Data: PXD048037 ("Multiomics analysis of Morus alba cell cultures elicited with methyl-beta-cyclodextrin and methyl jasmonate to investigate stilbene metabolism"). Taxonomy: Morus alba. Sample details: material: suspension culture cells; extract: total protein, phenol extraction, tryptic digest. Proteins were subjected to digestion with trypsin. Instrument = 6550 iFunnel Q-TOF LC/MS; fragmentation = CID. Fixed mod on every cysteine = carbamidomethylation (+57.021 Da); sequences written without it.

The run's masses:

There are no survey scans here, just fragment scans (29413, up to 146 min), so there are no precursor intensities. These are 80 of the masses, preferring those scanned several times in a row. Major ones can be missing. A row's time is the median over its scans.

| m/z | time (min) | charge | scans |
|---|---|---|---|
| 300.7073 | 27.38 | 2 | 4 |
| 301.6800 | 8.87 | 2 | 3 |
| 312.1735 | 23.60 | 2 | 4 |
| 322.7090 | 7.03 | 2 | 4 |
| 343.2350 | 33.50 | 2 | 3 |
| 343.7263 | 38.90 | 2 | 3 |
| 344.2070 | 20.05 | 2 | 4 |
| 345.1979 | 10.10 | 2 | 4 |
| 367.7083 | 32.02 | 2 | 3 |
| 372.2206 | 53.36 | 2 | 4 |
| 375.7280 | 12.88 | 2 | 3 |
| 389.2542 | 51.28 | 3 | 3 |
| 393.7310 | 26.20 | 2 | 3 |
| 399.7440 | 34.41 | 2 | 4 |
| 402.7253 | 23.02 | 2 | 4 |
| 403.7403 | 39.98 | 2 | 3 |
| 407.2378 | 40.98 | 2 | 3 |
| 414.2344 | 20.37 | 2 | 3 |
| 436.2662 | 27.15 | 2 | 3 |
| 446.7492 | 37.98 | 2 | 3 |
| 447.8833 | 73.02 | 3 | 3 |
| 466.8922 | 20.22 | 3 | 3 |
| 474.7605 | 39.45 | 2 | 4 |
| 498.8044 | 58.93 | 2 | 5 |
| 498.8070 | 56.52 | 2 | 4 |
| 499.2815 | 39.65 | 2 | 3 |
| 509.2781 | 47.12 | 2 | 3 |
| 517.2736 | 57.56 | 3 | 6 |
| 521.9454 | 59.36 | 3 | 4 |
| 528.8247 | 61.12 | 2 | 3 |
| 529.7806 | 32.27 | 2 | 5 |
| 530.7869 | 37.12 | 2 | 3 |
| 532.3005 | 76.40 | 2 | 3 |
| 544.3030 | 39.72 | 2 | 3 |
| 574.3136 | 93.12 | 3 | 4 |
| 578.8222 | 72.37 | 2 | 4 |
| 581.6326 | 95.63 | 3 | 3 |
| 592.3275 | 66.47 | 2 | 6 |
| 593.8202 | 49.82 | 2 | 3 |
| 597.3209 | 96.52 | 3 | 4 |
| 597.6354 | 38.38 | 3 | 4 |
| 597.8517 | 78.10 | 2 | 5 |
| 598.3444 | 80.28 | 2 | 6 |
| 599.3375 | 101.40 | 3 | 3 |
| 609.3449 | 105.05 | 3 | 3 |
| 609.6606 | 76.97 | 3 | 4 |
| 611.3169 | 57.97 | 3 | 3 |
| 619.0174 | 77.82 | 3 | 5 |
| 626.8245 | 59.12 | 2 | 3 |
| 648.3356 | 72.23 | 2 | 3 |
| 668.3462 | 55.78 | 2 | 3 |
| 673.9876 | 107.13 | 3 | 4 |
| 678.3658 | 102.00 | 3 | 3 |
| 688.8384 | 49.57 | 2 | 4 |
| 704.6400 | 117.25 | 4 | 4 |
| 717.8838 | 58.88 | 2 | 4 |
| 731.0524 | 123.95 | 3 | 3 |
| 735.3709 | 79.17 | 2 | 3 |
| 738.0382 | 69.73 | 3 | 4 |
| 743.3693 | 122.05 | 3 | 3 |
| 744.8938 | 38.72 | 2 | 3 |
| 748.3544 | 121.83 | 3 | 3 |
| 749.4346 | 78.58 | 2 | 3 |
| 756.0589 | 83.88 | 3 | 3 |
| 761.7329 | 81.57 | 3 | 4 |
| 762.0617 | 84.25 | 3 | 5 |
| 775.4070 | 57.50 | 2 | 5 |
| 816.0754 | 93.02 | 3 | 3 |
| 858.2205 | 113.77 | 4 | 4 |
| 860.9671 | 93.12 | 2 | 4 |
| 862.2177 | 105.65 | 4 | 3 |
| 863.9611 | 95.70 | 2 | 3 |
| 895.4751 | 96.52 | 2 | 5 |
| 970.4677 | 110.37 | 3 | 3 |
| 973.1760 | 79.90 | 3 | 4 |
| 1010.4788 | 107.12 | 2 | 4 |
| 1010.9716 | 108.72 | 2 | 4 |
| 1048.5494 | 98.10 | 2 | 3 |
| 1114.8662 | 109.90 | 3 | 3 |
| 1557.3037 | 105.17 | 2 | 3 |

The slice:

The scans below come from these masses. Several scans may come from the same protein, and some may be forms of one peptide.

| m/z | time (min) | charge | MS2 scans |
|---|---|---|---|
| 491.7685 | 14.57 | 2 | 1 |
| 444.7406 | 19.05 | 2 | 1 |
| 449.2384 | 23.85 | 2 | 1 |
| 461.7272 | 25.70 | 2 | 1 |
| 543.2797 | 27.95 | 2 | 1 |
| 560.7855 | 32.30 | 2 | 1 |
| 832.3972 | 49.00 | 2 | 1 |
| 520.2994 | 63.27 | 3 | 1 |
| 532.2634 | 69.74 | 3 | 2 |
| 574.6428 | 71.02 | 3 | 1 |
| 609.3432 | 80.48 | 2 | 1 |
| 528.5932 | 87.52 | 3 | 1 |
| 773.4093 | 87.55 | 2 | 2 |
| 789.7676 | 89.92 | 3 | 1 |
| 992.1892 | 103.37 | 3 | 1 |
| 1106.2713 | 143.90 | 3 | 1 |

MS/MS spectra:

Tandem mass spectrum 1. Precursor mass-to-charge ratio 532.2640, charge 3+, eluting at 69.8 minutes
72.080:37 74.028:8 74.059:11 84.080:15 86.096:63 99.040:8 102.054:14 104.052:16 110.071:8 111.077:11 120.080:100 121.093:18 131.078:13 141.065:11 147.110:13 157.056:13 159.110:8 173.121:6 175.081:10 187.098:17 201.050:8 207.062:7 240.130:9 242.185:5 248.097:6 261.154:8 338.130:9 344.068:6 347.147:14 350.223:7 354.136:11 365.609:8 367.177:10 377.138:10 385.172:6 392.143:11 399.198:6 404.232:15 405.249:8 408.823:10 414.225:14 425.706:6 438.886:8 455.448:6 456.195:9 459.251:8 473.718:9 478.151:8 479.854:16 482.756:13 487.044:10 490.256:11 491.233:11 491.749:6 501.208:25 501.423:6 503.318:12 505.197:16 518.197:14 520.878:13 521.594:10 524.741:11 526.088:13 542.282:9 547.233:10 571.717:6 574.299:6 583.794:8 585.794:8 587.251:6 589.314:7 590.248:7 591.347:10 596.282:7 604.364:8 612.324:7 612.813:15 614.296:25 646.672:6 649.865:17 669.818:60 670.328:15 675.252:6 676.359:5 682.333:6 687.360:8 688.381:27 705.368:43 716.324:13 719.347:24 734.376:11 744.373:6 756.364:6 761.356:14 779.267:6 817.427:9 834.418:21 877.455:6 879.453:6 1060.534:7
Fragment annotation:
72.08  imm(V)
74.06  y1 2+
84.08  imm(K-NH3)
86.10  imm(L/I)
102.05  imm(E)
110.07  imm(H)
120.08  imm(F)
147.11  y1
159.11  y3 2+
242.19  y2-H2O
354.14  b3
392.14  int(FED)
501.21  b4
503.32  y5
587.25  b10-H2O 2+
596.28  b5-H2O
612.32  y11-H2O 2+
612.81  y11-NH3 2+
614.30  b5
687.36  y7-H2O
705.37  y7
761.36  b6
834.42  y8
Shortlist:
1) DHTFIFEDSVSGIK - 99%

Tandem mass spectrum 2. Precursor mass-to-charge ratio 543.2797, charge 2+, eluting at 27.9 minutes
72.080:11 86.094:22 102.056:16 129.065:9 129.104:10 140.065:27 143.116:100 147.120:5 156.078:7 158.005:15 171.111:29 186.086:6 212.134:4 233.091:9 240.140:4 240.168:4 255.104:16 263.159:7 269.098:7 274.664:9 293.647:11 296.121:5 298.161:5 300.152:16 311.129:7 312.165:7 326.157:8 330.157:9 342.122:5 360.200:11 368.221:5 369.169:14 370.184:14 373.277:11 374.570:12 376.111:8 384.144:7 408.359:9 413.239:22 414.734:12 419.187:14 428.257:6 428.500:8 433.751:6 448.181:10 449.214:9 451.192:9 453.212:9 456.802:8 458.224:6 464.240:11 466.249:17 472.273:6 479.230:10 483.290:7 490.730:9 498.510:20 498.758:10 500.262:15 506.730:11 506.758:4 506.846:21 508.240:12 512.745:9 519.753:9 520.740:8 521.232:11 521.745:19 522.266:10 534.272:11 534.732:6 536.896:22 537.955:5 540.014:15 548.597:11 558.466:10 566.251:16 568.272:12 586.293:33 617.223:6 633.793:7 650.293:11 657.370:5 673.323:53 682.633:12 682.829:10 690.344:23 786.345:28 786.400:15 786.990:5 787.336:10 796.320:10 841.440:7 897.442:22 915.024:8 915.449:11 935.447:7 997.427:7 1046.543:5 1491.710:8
Fragment annotation:
72.08  imm(V)
86.09  imm(L/I)
102.06  imm(E)
143.12  a2
171.11  b2
293.65  y5 2+
300.15  b3
360.20  y3
413.24  b4
449.21  y8-H2O 2+
458.22  y8 2+
472.27  a5
498.76  y9-H2O 2+
500.26  b5
534.27  parent-H2O 2+
568.27  y5-H2O
586.29  y5
673.32  y6
786.40  y7
897.44  y8-H2O
915.45  y8
Shortlist:
1) AVELSPENAR - 90%

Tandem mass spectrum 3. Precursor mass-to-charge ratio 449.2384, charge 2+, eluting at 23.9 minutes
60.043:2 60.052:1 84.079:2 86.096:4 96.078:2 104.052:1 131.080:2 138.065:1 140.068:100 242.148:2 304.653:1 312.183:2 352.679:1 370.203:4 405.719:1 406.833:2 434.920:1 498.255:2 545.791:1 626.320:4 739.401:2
Fragment annotation:
60.04  imm(S)
86.10  imm(L/I)
131.08  a2
312.18  y2
370.20  y5 2+
405.72  y6 2+
498.26  y3
626.32  y4
739.40  y5
Shortlist:
1) SAIQWHR - 90%

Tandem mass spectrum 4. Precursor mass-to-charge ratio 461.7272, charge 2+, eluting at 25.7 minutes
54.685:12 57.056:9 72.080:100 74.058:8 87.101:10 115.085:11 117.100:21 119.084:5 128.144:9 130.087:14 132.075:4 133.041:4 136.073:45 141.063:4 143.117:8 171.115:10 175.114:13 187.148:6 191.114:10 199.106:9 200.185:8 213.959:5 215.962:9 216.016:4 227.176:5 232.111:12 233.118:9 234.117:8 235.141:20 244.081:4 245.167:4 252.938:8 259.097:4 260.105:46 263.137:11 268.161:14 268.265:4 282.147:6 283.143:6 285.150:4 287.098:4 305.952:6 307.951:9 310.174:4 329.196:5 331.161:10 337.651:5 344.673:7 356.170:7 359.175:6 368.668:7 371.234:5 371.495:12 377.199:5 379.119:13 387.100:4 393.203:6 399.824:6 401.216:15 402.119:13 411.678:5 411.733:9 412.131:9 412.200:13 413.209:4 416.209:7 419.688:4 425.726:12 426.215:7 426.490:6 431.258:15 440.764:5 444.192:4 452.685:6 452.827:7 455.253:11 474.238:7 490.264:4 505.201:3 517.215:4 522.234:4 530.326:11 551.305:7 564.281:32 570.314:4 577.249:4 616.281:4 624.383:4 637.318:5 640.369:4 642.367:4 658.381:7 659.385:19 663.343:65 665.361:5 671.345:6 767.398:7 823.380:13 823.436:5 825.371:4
Fragment annotation:
72.08  imm(V)
136.07  imm(Y)
232.11  a2
260.11  b2
359.18  b3
401.22  y3
412.20  y6 2+
522.23  b4
564.28  y4
663.34  y5
823.38  y6
Shortlist:
1) VCVYPER - 80%

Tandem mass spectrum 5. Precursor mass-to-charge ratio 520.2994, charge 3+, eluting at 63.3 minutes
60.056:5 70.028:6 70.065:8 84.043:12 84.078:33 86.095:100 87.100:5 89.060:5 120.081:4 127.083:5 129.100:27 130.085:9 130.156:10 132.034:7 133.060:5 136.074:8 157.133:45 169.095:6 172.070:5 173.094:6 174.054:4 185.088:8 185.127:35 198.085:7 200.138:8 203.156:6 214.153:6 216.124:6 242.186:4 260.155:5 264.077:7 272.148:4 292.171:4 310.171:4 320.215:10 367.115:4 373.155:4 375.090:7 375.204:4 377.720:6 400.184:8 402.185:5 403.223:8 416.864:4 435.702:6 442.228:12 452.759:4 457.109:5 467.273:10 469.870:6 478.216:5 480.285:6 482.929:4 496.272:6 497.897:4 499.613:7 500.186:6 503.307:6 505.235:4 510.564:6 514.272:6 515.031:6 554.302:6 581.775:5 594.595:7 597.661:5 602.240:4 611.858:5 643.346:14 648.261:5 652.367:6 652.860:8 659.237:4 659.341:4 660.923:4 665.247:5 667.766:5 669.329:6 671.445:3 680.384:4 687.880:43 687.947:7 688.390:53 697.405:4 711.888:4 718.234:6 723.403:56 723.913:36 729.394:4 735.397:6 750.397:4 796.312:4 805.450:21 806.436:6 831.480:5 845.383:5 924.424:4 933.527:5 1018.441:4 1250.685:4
Fragment annotation:
70.07  imm(P)
84.04  imm(E-H2O)
86.10  imm(L/I)
87.10  imm(L/I) iso1
129.10  y1-H2O
130.09  y1-NH3
136.07  imm(Y)
157.13  a2
185.13  b2
310.17  y2
377.72  b7 2+
403.22  y7 2+
442.23  int(AEQL)
467.27  y8 2+
480.29  y4
496.27  int(PLDGL)
643.35  y11-H2O 2+
652.37  y11 2+
687.88  y12 2+
723.40  y13 2+
805.45  y7
933.53  y8
Shortlist:
1) LAAEQLKPLDGLYK - 99%

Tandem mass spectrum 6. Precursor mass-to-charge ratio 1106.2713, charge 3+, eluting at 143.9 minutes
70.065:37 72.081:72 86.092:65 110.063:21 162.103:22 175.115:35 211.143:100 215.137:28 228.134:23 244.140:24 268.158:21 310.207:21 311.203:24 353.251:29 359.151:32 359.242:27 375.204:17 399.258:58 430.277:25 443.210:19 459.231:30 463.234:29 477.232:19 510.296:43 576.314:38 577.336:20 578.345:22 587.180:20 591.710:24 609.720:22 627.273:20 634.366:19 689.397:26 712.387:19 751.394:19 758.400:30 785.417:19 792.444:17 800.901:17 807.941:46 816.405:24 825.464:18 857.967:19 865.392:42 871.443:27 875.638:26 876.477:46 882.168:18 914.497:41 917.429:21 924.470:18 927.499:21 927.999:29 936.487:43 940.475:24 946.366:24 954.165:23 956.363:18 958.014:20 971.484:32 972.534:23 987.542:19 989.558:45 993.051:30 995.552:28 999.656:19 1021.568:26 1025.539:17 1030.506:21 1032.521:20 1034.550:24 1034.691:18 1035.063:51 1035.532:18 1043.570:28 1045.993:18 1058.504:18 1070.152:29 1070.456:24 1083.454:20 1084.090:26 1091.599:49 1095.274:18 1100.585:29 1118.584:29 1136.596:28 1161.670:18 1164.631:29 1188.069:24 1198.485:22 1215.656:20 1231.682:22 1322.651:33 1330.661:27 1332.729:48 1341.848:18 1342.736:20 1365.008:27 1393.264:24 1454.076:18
Fragment annotation:
70.07  imm(P)
72.08  imm(V)
211.14  b2
359.24  y3
399.26  int(ALTI)
430.28  y4
576.31  b5
577.34  y5
634.37  y6
689.40  b6
758.40  b13 2+
807.94  b14 2+
876.48  y8
927.50  b17-H2O 2+
928.00  b17-NH3 2+
936.49  b17 2+
972.53  y9-NH3
989.56  y9
993.05  b18 2+
1030.51  b9
1034.55  b19-H2O 2+
1035.06  b19-NH3 2+
1043.57  b19 2+
1091.60  b20-NH3 2+
1100.59  parent-NH3 3+
1118.58  y10
1164.63  b21 2+
1231.68  y11
1332.73  y12
Shortlist:
1) IPEVHIPEDPFLQVVSALTIEINQGFAALR - 99%

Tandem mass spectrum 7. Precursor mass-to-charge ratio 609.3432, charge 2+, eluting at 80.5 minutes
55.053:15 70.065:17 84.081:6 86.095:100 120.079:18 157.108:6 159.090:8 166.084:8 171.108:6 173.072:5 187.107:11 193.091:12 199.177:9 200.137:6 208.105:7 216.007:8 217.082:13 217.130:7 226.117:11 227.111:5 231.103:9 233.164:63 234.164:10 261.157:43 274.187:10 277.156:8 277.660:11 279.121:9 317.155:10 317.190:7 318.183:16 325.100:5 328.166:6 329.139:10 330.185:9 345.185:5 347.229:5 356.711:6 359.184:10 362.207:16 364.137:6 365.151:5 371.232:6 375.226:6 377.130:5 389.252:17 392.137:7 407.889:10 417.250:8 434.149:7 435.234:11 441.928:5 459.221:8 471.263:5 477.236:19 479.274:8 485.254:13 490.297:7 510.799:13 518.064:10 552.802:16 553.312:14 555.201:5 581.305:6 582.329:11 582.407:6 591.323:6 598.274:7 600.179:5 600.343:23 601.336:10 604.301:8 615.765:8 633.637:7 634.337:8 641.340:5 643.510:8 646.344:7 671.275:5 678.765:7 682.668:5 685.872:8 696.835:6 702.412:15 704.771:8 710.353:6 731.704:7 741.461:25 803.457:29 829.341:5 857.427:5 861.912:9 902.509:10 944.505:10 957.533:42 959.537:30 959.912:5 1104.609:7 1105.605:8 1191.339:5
Fragment annotation:
70.07  imm(P)
86.10  imm(L/I)
120.08  imm(F)
157.11  y1-H2O
233.16  a2
261.16  b2
274.19  y2
362.21  b3
371.23  y7 2+
459.22  b4-H2O
477.24  b4
479.27  y9 2+
552.80  y10 2+
600.34  parent-H2O 2+
741.46  y7
944.51  b9
957.53  y9
1104.61  y10
1105.61  y10 iso1
Shortlist:
1) IFTDPISGIVR - 85%

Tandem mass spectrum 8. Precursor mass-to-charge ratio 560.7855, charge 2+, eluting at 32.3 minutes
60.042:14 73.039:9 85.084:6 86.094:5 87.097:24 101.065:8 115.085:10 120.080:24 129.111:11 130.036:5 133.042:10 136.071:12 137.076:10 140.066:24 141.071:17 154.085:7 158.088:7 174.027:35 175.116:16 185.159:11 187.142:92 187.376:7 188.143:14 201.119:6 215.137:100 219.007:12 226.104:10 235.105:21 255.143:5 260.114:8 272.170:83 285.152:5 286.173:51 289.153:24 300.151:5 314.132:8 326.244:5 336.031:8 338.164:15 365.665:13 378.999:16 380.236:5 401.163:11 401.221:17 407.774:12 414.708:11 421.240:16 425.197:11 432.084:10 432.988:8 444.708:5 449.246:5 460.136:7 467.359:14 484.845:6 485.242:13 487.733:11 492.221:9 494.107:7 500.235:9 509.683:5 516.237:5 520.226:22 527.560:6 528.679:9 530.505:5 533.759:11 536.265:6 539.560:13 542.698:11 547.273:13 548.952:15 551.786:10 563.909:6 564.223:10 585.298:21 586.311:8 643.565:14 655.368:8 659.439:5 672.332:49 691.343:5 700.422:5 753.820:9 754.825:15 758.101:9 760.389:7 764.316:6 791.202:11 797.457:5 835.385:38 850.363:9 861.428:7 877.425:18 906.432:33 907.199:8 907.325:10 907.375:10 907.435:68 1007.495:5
Fragment annotation:
86.09  imm(L/I)
158.09  y1-NH3
175.12  y1
187.14  a2
188.14  a2 iso1
215.14  b2
255.14  y2-NH3
272.17  y2
286.17  b3
314.13  int(PTD)
401.16  int(SPTD)
421.24  a4
444.71  y8-H2O 2+
449.25  b4
536.27  b5
551.79  parent-H2O 2+
585.30  y5
672.33  y6
835.39  y7
906.43  y8
Shortlist:
1) TLAYSPTDPR - 99%

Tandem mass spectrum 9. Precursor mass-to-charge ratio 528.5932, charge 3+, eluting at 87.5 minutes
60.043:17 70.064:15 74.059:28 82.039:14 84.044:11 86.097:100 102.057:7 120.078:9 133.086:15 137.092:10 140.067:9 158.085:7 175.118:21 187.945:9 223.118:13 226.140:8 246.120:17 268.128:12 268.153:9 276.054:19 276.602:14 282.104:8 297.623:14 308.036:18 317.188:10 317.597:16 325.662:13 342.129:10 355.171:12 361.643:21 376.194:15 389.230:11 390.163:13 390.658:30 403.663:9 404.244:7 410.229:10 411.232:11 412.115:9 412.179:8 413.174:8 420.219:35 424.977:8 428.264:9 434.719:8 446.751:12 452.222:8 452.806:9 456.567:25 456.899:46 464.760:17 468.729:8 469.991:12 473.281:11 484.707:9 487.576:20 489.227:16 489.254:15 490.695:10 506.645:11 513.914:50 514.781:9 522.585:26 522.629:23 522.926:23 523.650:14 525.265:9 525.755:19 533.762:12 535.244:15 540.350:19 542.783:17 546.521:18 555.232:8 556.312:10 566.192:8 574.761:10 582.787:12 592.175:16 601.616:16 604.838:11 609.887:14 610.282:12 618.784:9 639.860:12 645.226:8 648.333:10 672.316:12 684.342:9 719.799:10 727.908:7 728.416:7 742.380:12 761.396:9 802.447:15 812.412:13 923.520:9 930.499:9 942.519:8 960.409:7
Fragment annotation:
60.04  imm(S)
74.06  a1
84.04  imm(Q-NH3)
86.10  imm(L/I)
175.12  y1
268.13  y5 2+
420.22  y4
456.57  y12 3+
522.59  parent-H2O 3+
535.24  y5
648.33  y6
684.34  y12 2+
Shortlist:
1) TDIQVLDLLDTGSR with a calcium ion in place of two protons (+37.947 Da); the site is not settled - 40%

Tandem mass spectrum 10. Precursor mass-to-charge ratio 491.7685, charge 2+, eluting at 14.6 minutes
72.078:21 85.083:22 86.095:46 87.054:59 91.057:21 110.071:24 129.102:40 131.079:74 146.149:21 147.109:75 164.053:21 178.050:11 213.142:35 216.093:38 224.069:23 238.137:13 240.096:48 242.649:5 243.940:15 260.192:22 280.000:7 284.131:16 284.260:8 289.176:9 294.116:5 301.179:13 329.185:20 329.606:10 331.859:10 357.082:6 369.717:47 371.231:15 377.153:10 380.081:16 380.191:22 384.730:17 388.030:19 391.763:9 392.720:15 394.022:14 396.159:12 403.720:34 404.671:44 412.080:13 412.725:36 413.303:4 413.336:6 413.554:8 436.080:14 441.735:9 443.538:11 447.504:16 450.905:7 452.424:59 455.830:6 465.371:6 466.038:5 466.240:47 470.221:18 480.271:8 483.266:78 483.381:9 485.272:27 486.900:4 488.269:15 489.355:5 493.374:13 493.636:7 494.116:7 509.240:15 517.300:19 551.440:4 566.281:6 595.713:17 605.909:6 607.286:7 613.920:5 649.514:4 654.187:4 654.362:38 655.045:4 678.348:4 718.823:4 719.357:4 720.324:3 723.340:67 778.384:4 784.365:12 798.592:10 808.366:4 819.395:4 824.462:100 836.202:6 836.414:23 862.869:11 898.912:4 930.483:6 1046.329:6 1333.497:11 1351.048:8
Fragment annotation:
86.10  imm(L/I)
110.07  imm(H)
129.10  y1-H2O
260.19  y2
329.19  b4
371.23  y3-NH3
380.19  int(LHE)
466.24  b5
483.27  parent-NH3 2+
517.30  y4
654.36  y5
723.34  b7
819.40  b8-NH3
824.46  y7
836.41  b8
Shortlist:
1) SAGLHEQIK - 95%

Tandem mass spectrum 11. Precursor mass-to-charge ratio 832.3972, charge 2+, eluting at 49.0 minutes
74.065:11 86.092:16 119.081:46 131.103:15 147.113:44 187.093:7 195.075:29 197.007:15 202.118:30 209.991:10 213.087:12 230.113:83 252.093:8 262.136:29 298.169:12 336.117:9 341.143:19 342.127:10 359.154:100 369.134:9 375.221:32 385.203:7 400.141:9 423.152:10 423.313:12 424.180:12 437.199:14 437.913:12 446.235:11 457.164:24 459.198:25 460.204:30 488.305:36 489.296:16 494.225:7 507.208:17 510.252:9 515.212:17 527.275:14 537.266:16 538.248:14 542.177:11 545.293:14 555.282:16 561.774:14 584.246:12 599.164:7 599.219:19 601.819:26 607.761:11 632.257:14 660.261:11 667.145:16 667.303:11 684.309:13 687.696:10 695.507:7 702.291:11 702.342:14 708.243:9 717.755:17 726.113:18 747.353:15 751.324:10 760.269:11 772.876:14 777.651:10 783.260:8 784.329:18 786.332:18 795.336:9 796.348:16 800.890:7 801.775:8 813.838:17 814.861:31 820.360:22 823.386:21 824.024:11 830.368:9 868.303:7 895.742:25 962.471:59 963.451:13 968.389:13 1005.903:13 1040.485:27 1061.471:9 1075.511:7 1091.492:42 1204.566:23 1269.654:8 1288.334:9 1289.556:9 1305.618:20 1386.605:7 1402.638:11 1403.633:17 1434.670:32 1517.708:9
Fragment annotation:
147.11  y1
202.12  a2
213.09  b2-NH3
230.11  b2
262.14  y2
341.14  b3-H2O
342.13  b3-NH3
359.15  b3
375.22  y3
459.20  int(GCQL)
460.20  b4
488.31  y4
555.28  b5-H2O
684.31  b6-H2O
702.34  b6
772.88  y13-H2O 2+
823.39  parent-H2O 2+
962.47  y8
1091.49  y9
1204.57  y10
1289.56  b11
1305.62  y11
1402.64  b12
1403.63  b12 iso1
1434.67  y12
1517.71  b13
Shortlist:
1) TQETLEEGCQLIDK - 99%

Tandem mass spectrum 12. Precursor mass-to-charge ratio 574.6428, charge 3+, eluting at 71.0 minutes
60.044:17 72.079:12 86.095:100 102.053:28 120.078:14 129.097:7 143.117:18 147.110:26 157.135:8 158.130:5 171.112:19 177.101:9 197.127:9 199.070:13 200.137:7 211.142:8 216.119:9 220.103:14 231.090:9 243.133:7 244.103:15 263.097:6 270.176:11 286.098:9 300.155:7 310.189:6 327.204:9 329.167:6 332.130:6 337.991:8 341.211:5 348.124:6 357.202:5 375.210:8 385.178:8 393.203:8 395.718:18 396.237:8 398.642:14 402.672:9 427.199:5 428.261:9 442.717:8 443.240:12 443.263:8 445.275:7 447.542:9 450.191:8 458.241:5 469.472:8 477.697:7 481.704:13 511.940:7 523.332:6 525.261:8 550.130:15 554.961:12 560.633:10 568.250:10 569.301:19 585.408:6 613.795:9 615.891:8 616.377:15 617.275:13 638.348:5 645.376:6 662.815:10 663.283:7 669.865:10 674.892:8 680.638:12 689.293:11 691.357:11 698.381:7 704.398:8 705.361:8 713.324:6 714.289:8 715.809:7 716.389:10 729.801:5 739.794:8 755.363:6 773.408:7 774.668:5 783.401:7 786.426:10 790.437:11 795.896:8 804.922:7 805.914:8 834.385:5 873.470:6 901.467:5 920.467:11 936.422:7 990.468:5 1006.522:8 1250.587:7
Fragment annotation:
60.04  imm(S)
72.08  imm(V)
86.10  imm(L/I)
120.08  imm(F)
143.12  a2
147.11  y1
171.11  b2
270.18  b3
300.16  int(AID)
395.72  y7 2+
445.28  y4
616.38  y5
691.36  y12 2+
698.38  b7-H2O
716.39  b7
773.41  y7-NH3
790.44  y7
795.90  y15-H2O 2+
804.92  y15 2+
901.47  y8-H2O
1006.52  y9
1250.59  y11-H2O
Shortlist:
1) IGVAIDFSESSK[+43.0058]NALK - 90%

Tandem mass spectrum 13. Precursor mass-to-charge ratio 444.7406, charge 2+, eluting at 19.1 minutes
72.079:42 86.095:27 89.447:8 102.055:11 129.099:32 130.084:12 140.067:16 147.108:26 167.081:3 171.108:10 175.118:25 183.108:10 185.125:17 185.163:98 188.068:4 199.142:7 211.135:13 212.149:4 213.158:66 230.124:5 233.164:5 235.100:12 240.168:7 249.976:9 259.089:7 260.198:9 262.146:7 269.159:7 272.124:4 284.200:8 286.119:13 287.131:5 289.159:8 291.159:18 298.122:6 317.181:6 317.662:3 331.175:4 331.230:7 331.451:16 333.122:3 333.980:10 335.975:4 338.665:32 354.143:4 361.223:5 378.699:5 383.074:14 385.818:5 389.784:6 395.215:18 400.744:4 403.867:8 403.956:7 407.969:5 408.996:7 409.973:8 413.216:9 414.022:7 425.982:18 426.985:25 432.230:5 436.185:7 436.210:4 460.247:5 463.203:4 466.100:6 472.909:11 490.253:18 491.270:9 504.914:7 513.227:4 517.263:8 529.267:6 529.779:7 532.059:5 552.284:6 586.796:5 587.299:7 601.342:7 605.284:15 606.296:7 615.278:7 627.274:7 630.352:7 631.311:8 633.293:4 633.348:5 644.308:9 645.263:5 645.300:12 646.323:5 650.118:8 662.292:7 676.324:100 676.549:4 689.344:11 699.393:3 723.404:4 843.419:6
Fragment annotation:
72.08  imm(V)
86.10  imm(L/I)
102.06  imm(E)
175.12  y1
185.16  a2
213.16  b2
262.15  y2
284.20  b3
338.67  y6 2+
361.22  y3
395.22  y7 2+
490.25  y4
605.28  y5
676.32  y6
Shortlist:
1) VIADEVSR - 99%

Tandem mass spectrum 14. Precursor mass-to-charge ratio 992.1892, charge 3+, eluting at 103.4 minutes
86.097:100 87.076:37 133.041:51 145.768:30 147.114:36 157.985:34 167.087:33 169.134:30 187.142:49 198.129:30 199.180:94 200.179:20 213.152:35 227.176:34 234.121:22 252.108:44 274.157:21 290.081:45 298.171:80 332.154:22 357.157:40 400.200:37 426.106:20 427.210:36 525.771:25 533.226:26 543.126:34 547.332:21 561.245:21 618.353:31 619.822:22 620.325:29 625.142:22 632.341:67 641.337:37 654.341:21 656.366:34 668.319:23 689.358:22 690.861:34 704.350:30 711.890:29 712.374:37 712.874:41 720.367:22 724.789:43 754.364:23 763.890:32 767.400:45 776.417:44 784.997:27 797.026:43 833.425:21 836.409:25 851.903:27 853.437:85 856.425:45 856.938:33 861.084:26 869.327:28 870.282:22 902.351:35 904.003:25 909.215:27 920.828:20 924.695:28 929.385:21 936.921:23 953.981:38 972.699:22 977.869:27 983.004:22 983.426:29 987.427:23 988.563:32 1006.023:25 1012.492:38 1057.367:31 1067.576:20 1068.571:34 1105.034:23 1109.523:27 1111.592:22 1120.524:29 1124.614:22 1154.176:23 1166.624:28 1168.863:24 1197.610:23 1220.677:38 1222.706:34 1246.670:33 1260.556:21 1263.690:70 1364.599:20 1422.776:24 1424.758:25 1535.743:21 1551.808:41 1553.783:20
Fragment annotation:
86.10  imm(L/I)
199.18  a2
227.18  b2
357.16  int(CPV)
525.77  y9-NH3 2+
619.82  b12 2+
620.33  b12 2+ iso1
632.34  y11 2+
711.89  b14 2+
712.37  y12 2+
712.87  y12 2+ iso1
754.36  y6
767.40  b15-H2O 2+
776.42  b15 2+
836.41  y7-NH3
853.44  y7
856.43  b16 2+
1067.58  y9
1166.62  y10
1246.67  y11-NH3
1263.69  y11
1422.78  b14
1535.74  y13-NH3
1551.81  b15
Shortlist:
1) LIMGSVSNHVISLAECPVTIVKDSSFK[+43.0058] - 40%

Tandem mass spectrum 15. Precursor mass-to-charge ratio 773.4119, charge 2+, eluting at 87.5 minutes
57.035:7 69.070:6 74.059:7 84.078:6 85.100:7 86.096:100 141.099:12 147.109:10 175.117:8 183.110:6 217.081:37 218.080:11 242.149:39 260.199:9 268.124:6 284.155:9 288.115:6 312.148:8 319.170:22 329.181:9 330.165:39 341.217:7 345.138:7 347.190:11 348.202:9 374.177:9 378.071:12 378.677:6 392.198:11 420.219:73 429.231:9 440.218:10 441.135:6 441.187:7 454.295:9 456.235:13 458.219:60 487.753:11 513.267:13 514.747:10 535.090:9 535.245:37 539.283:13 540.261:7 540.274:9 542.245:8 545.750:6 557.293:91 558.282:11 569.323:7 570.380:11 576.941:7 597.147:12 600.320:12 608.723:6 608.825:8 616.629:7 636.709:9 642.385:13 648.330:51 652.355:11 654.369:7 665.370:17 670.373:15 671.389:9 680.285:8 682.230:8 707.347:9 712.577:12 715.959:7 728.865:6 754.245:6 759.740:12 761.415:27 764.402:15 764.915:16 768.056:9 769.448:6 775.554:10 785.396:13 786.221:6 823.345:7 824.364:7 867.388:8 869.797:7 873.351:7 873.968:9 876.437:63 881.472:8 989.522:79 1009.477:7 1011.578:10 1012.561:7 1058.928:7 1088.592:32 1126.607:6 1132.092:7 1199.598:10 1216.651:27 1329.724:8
Fragment annotation:
74.06  a1
86.10  imm(L/I)
175.12  y1
217.08  b2
242.15  int(IQ)
319.17  y3
330.17  b3
341.22  int(IQV)
420.22  y4
440.22  b4-H2O
458.22  b4
535.25  y5
539.28  b5-H2O
540.26  b5-NH3
557.29  b5
600.32  y11-NH3 2+
608.83  y11 2+
642.39  a6
648.33  y6
652.36  b6-H2O
665.37  y12 2+
670.37  b6
761.42  y7
764.40  parent-H2O 2+
785.40  b7
876.44  y8
881.47  b8-NH3
989.52  y9
1011.58  b9
1088.59  y10
1126.61  b10
1216.65  y11
1329.72  y12
Shortlist:
1) TDIQVLDLLDTGSR - 99%

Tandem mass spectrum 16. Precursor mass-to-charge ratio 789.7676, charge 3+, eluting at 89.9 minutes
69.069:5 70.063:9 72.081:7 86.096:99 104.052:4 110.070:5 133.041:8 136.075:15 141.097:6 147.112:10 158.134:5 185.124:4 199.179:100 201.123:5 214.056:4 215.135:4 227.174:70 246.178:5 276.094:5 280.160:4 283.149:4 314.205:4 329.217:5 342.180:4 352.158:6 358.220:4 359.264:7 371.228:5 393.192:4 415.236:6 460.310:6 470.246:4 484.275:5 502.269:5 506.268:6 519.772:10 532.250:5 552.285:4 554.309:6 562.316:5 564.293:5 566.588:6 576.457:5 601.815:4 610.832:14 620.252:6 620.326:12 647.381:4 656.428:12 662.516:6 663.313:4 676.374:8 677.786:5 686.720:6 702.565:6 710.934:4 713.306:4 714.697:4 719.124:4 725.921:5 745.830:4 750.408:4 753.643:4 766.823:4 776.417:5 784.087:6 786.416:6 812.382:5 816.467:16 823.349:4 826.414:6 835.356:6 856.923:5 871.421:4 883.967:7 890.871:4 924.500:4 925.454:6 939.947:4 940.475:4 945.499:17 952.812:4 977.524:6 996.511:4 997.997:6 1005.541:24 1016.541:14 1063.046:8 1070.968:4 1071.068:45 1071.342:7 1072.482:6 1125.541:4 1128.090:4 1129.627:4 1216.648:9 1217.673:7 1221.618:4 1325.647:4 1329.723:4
Fragment annotation:
70.06  imm(P)
72.08  imm(V)
86.10  imm(L/I)
104.05  imm(M)
110.07  imm(H)
133.04  imm(C(cam))
147.11  y1
199.18  a2
201.12  int(IS)
227.17  b2
246.18  y2
314.21  int(ISL)
358.22  b3
359.26  y3
415.24  b4
460.31  y4
470.25  b9 2+
502.27  b5
519.77  b10 2+
610.83  b12-H2O 2+
656.43  y6
676.37  b13 2+
776.42  b15 2+
784.09  parent-NH3 3+
816.47  y7
883.97  y16 2+
924.50  y17-H2O 2+
945.50  y8
996.51  b19-NH3 2+
1005.54  y19 2+
1016.54  y9
1071.07  y20 2+
1129.63  y10
1216.65  y11
1221.62  b12-NH3
1329.72  y12
Shortlist:
1) LIMGSVSNHVISLAECPVTIVK - 99%

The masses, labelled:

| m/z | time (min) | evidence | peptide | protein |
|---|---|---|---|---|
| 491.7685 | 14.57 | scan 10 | SAGLHEQIK | glucan endo-1,3-beta-D-glucosidase (V5XWU1) |
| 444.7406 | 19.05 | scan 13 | VIADEVSR | Serine-threonine kinase receptor-associated protein (W9RGZ8) |
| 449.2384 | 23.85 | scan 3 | SAIQWHR | Single-stranded DNA-binding protein (W9SGS7) |
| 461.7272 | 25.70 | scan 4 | VCVYPER (uncertain) | Single-stranded DNA-binding protein (W9SGS7), if the peptide is right |
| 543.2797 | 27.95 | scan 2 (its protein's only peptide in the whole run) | AVELSPENAR | Oligopeptidase A (W9QGZ9) (rests on one peptide) |
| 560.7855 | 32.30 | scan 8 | TLAYSPTDPR | WD repeat-containing protein 61 (W9QJV4) |
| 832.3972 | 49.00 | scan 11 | TQETLEEGCQLIDK | Succinate dehydrogenase [ubiquinone] flavoprotein subunit, mitochondrial (W9SD93) |
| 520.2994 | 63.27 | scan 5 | LAAEQLKPLDGLYK | Phosphorylated carbohydrates phosphatase (W9S5E8) |
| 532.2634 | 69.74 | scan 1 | DHTFIFEDSVSGIK | Phosphorylated carbohydrates phosphatase (W9S5E8) |
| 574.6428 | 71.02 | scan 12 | IGVAIDFSESSK[+43.0058]NALK | UspA domain-containing protein (W9RS34) |
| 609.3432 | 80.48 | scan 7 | IFTDPISGIVR | Single-stranded DNA-binding protein (W9SGS7) |
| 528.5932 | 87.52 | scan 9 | TDIQVLDLLDTGSR plus a calcium ion in place of two protons (+37.947 Da), site not determined (only a guess) | UspA domain-containing protein (W9RS34), if the peptide is right |
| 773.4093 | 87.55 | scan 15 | TDIQVLDLLDTGSR | UspA domain-containing protein (W9RS34) |
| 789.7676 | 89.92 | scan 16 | LIMGSVSNHVISLAECPVTIVK | UspA domain-containing protein (W9RS34) |
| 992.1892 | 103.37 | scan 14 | LIMGSVSNHVISLAECPVTIVKDSSFK[+43.0058] (only a guess) | UspA domain-containing protein (W9RS34), if the peptide is right |
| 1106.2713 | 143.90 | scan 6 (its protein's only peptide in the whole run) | IPEVHIPEDPFLQVVSALTIEINQGFAALR | Reticulon-like protein (W9REA6) (rests on one peptide) |

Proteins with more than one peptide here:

- Scans 1 and 5: 2 peptides of Phosphorylated carbohydrates phosphatase (L484_023341, W9S5E8, Morus notabilis). These scans cover residues 102-115 and 182-195 of its 251 residues.
- Scans 3 and 7: 2 peptides of Single-stranded DNA-binding protein (L484_022283, W9SGS7, Morus notabilis). These scans cover residues 141-147 and 179-189 of its 226 residues. Scan 4 may belong here too.
- Scans 12, 15 and 16: 3 peptides of UspA domain-containing protein (L484_023651, W9RS34, Morus notabilis). These scans cover residues 7-22, 79-92 and 136-157 of its 164 residues. Scans 9 and 14 may belong here too.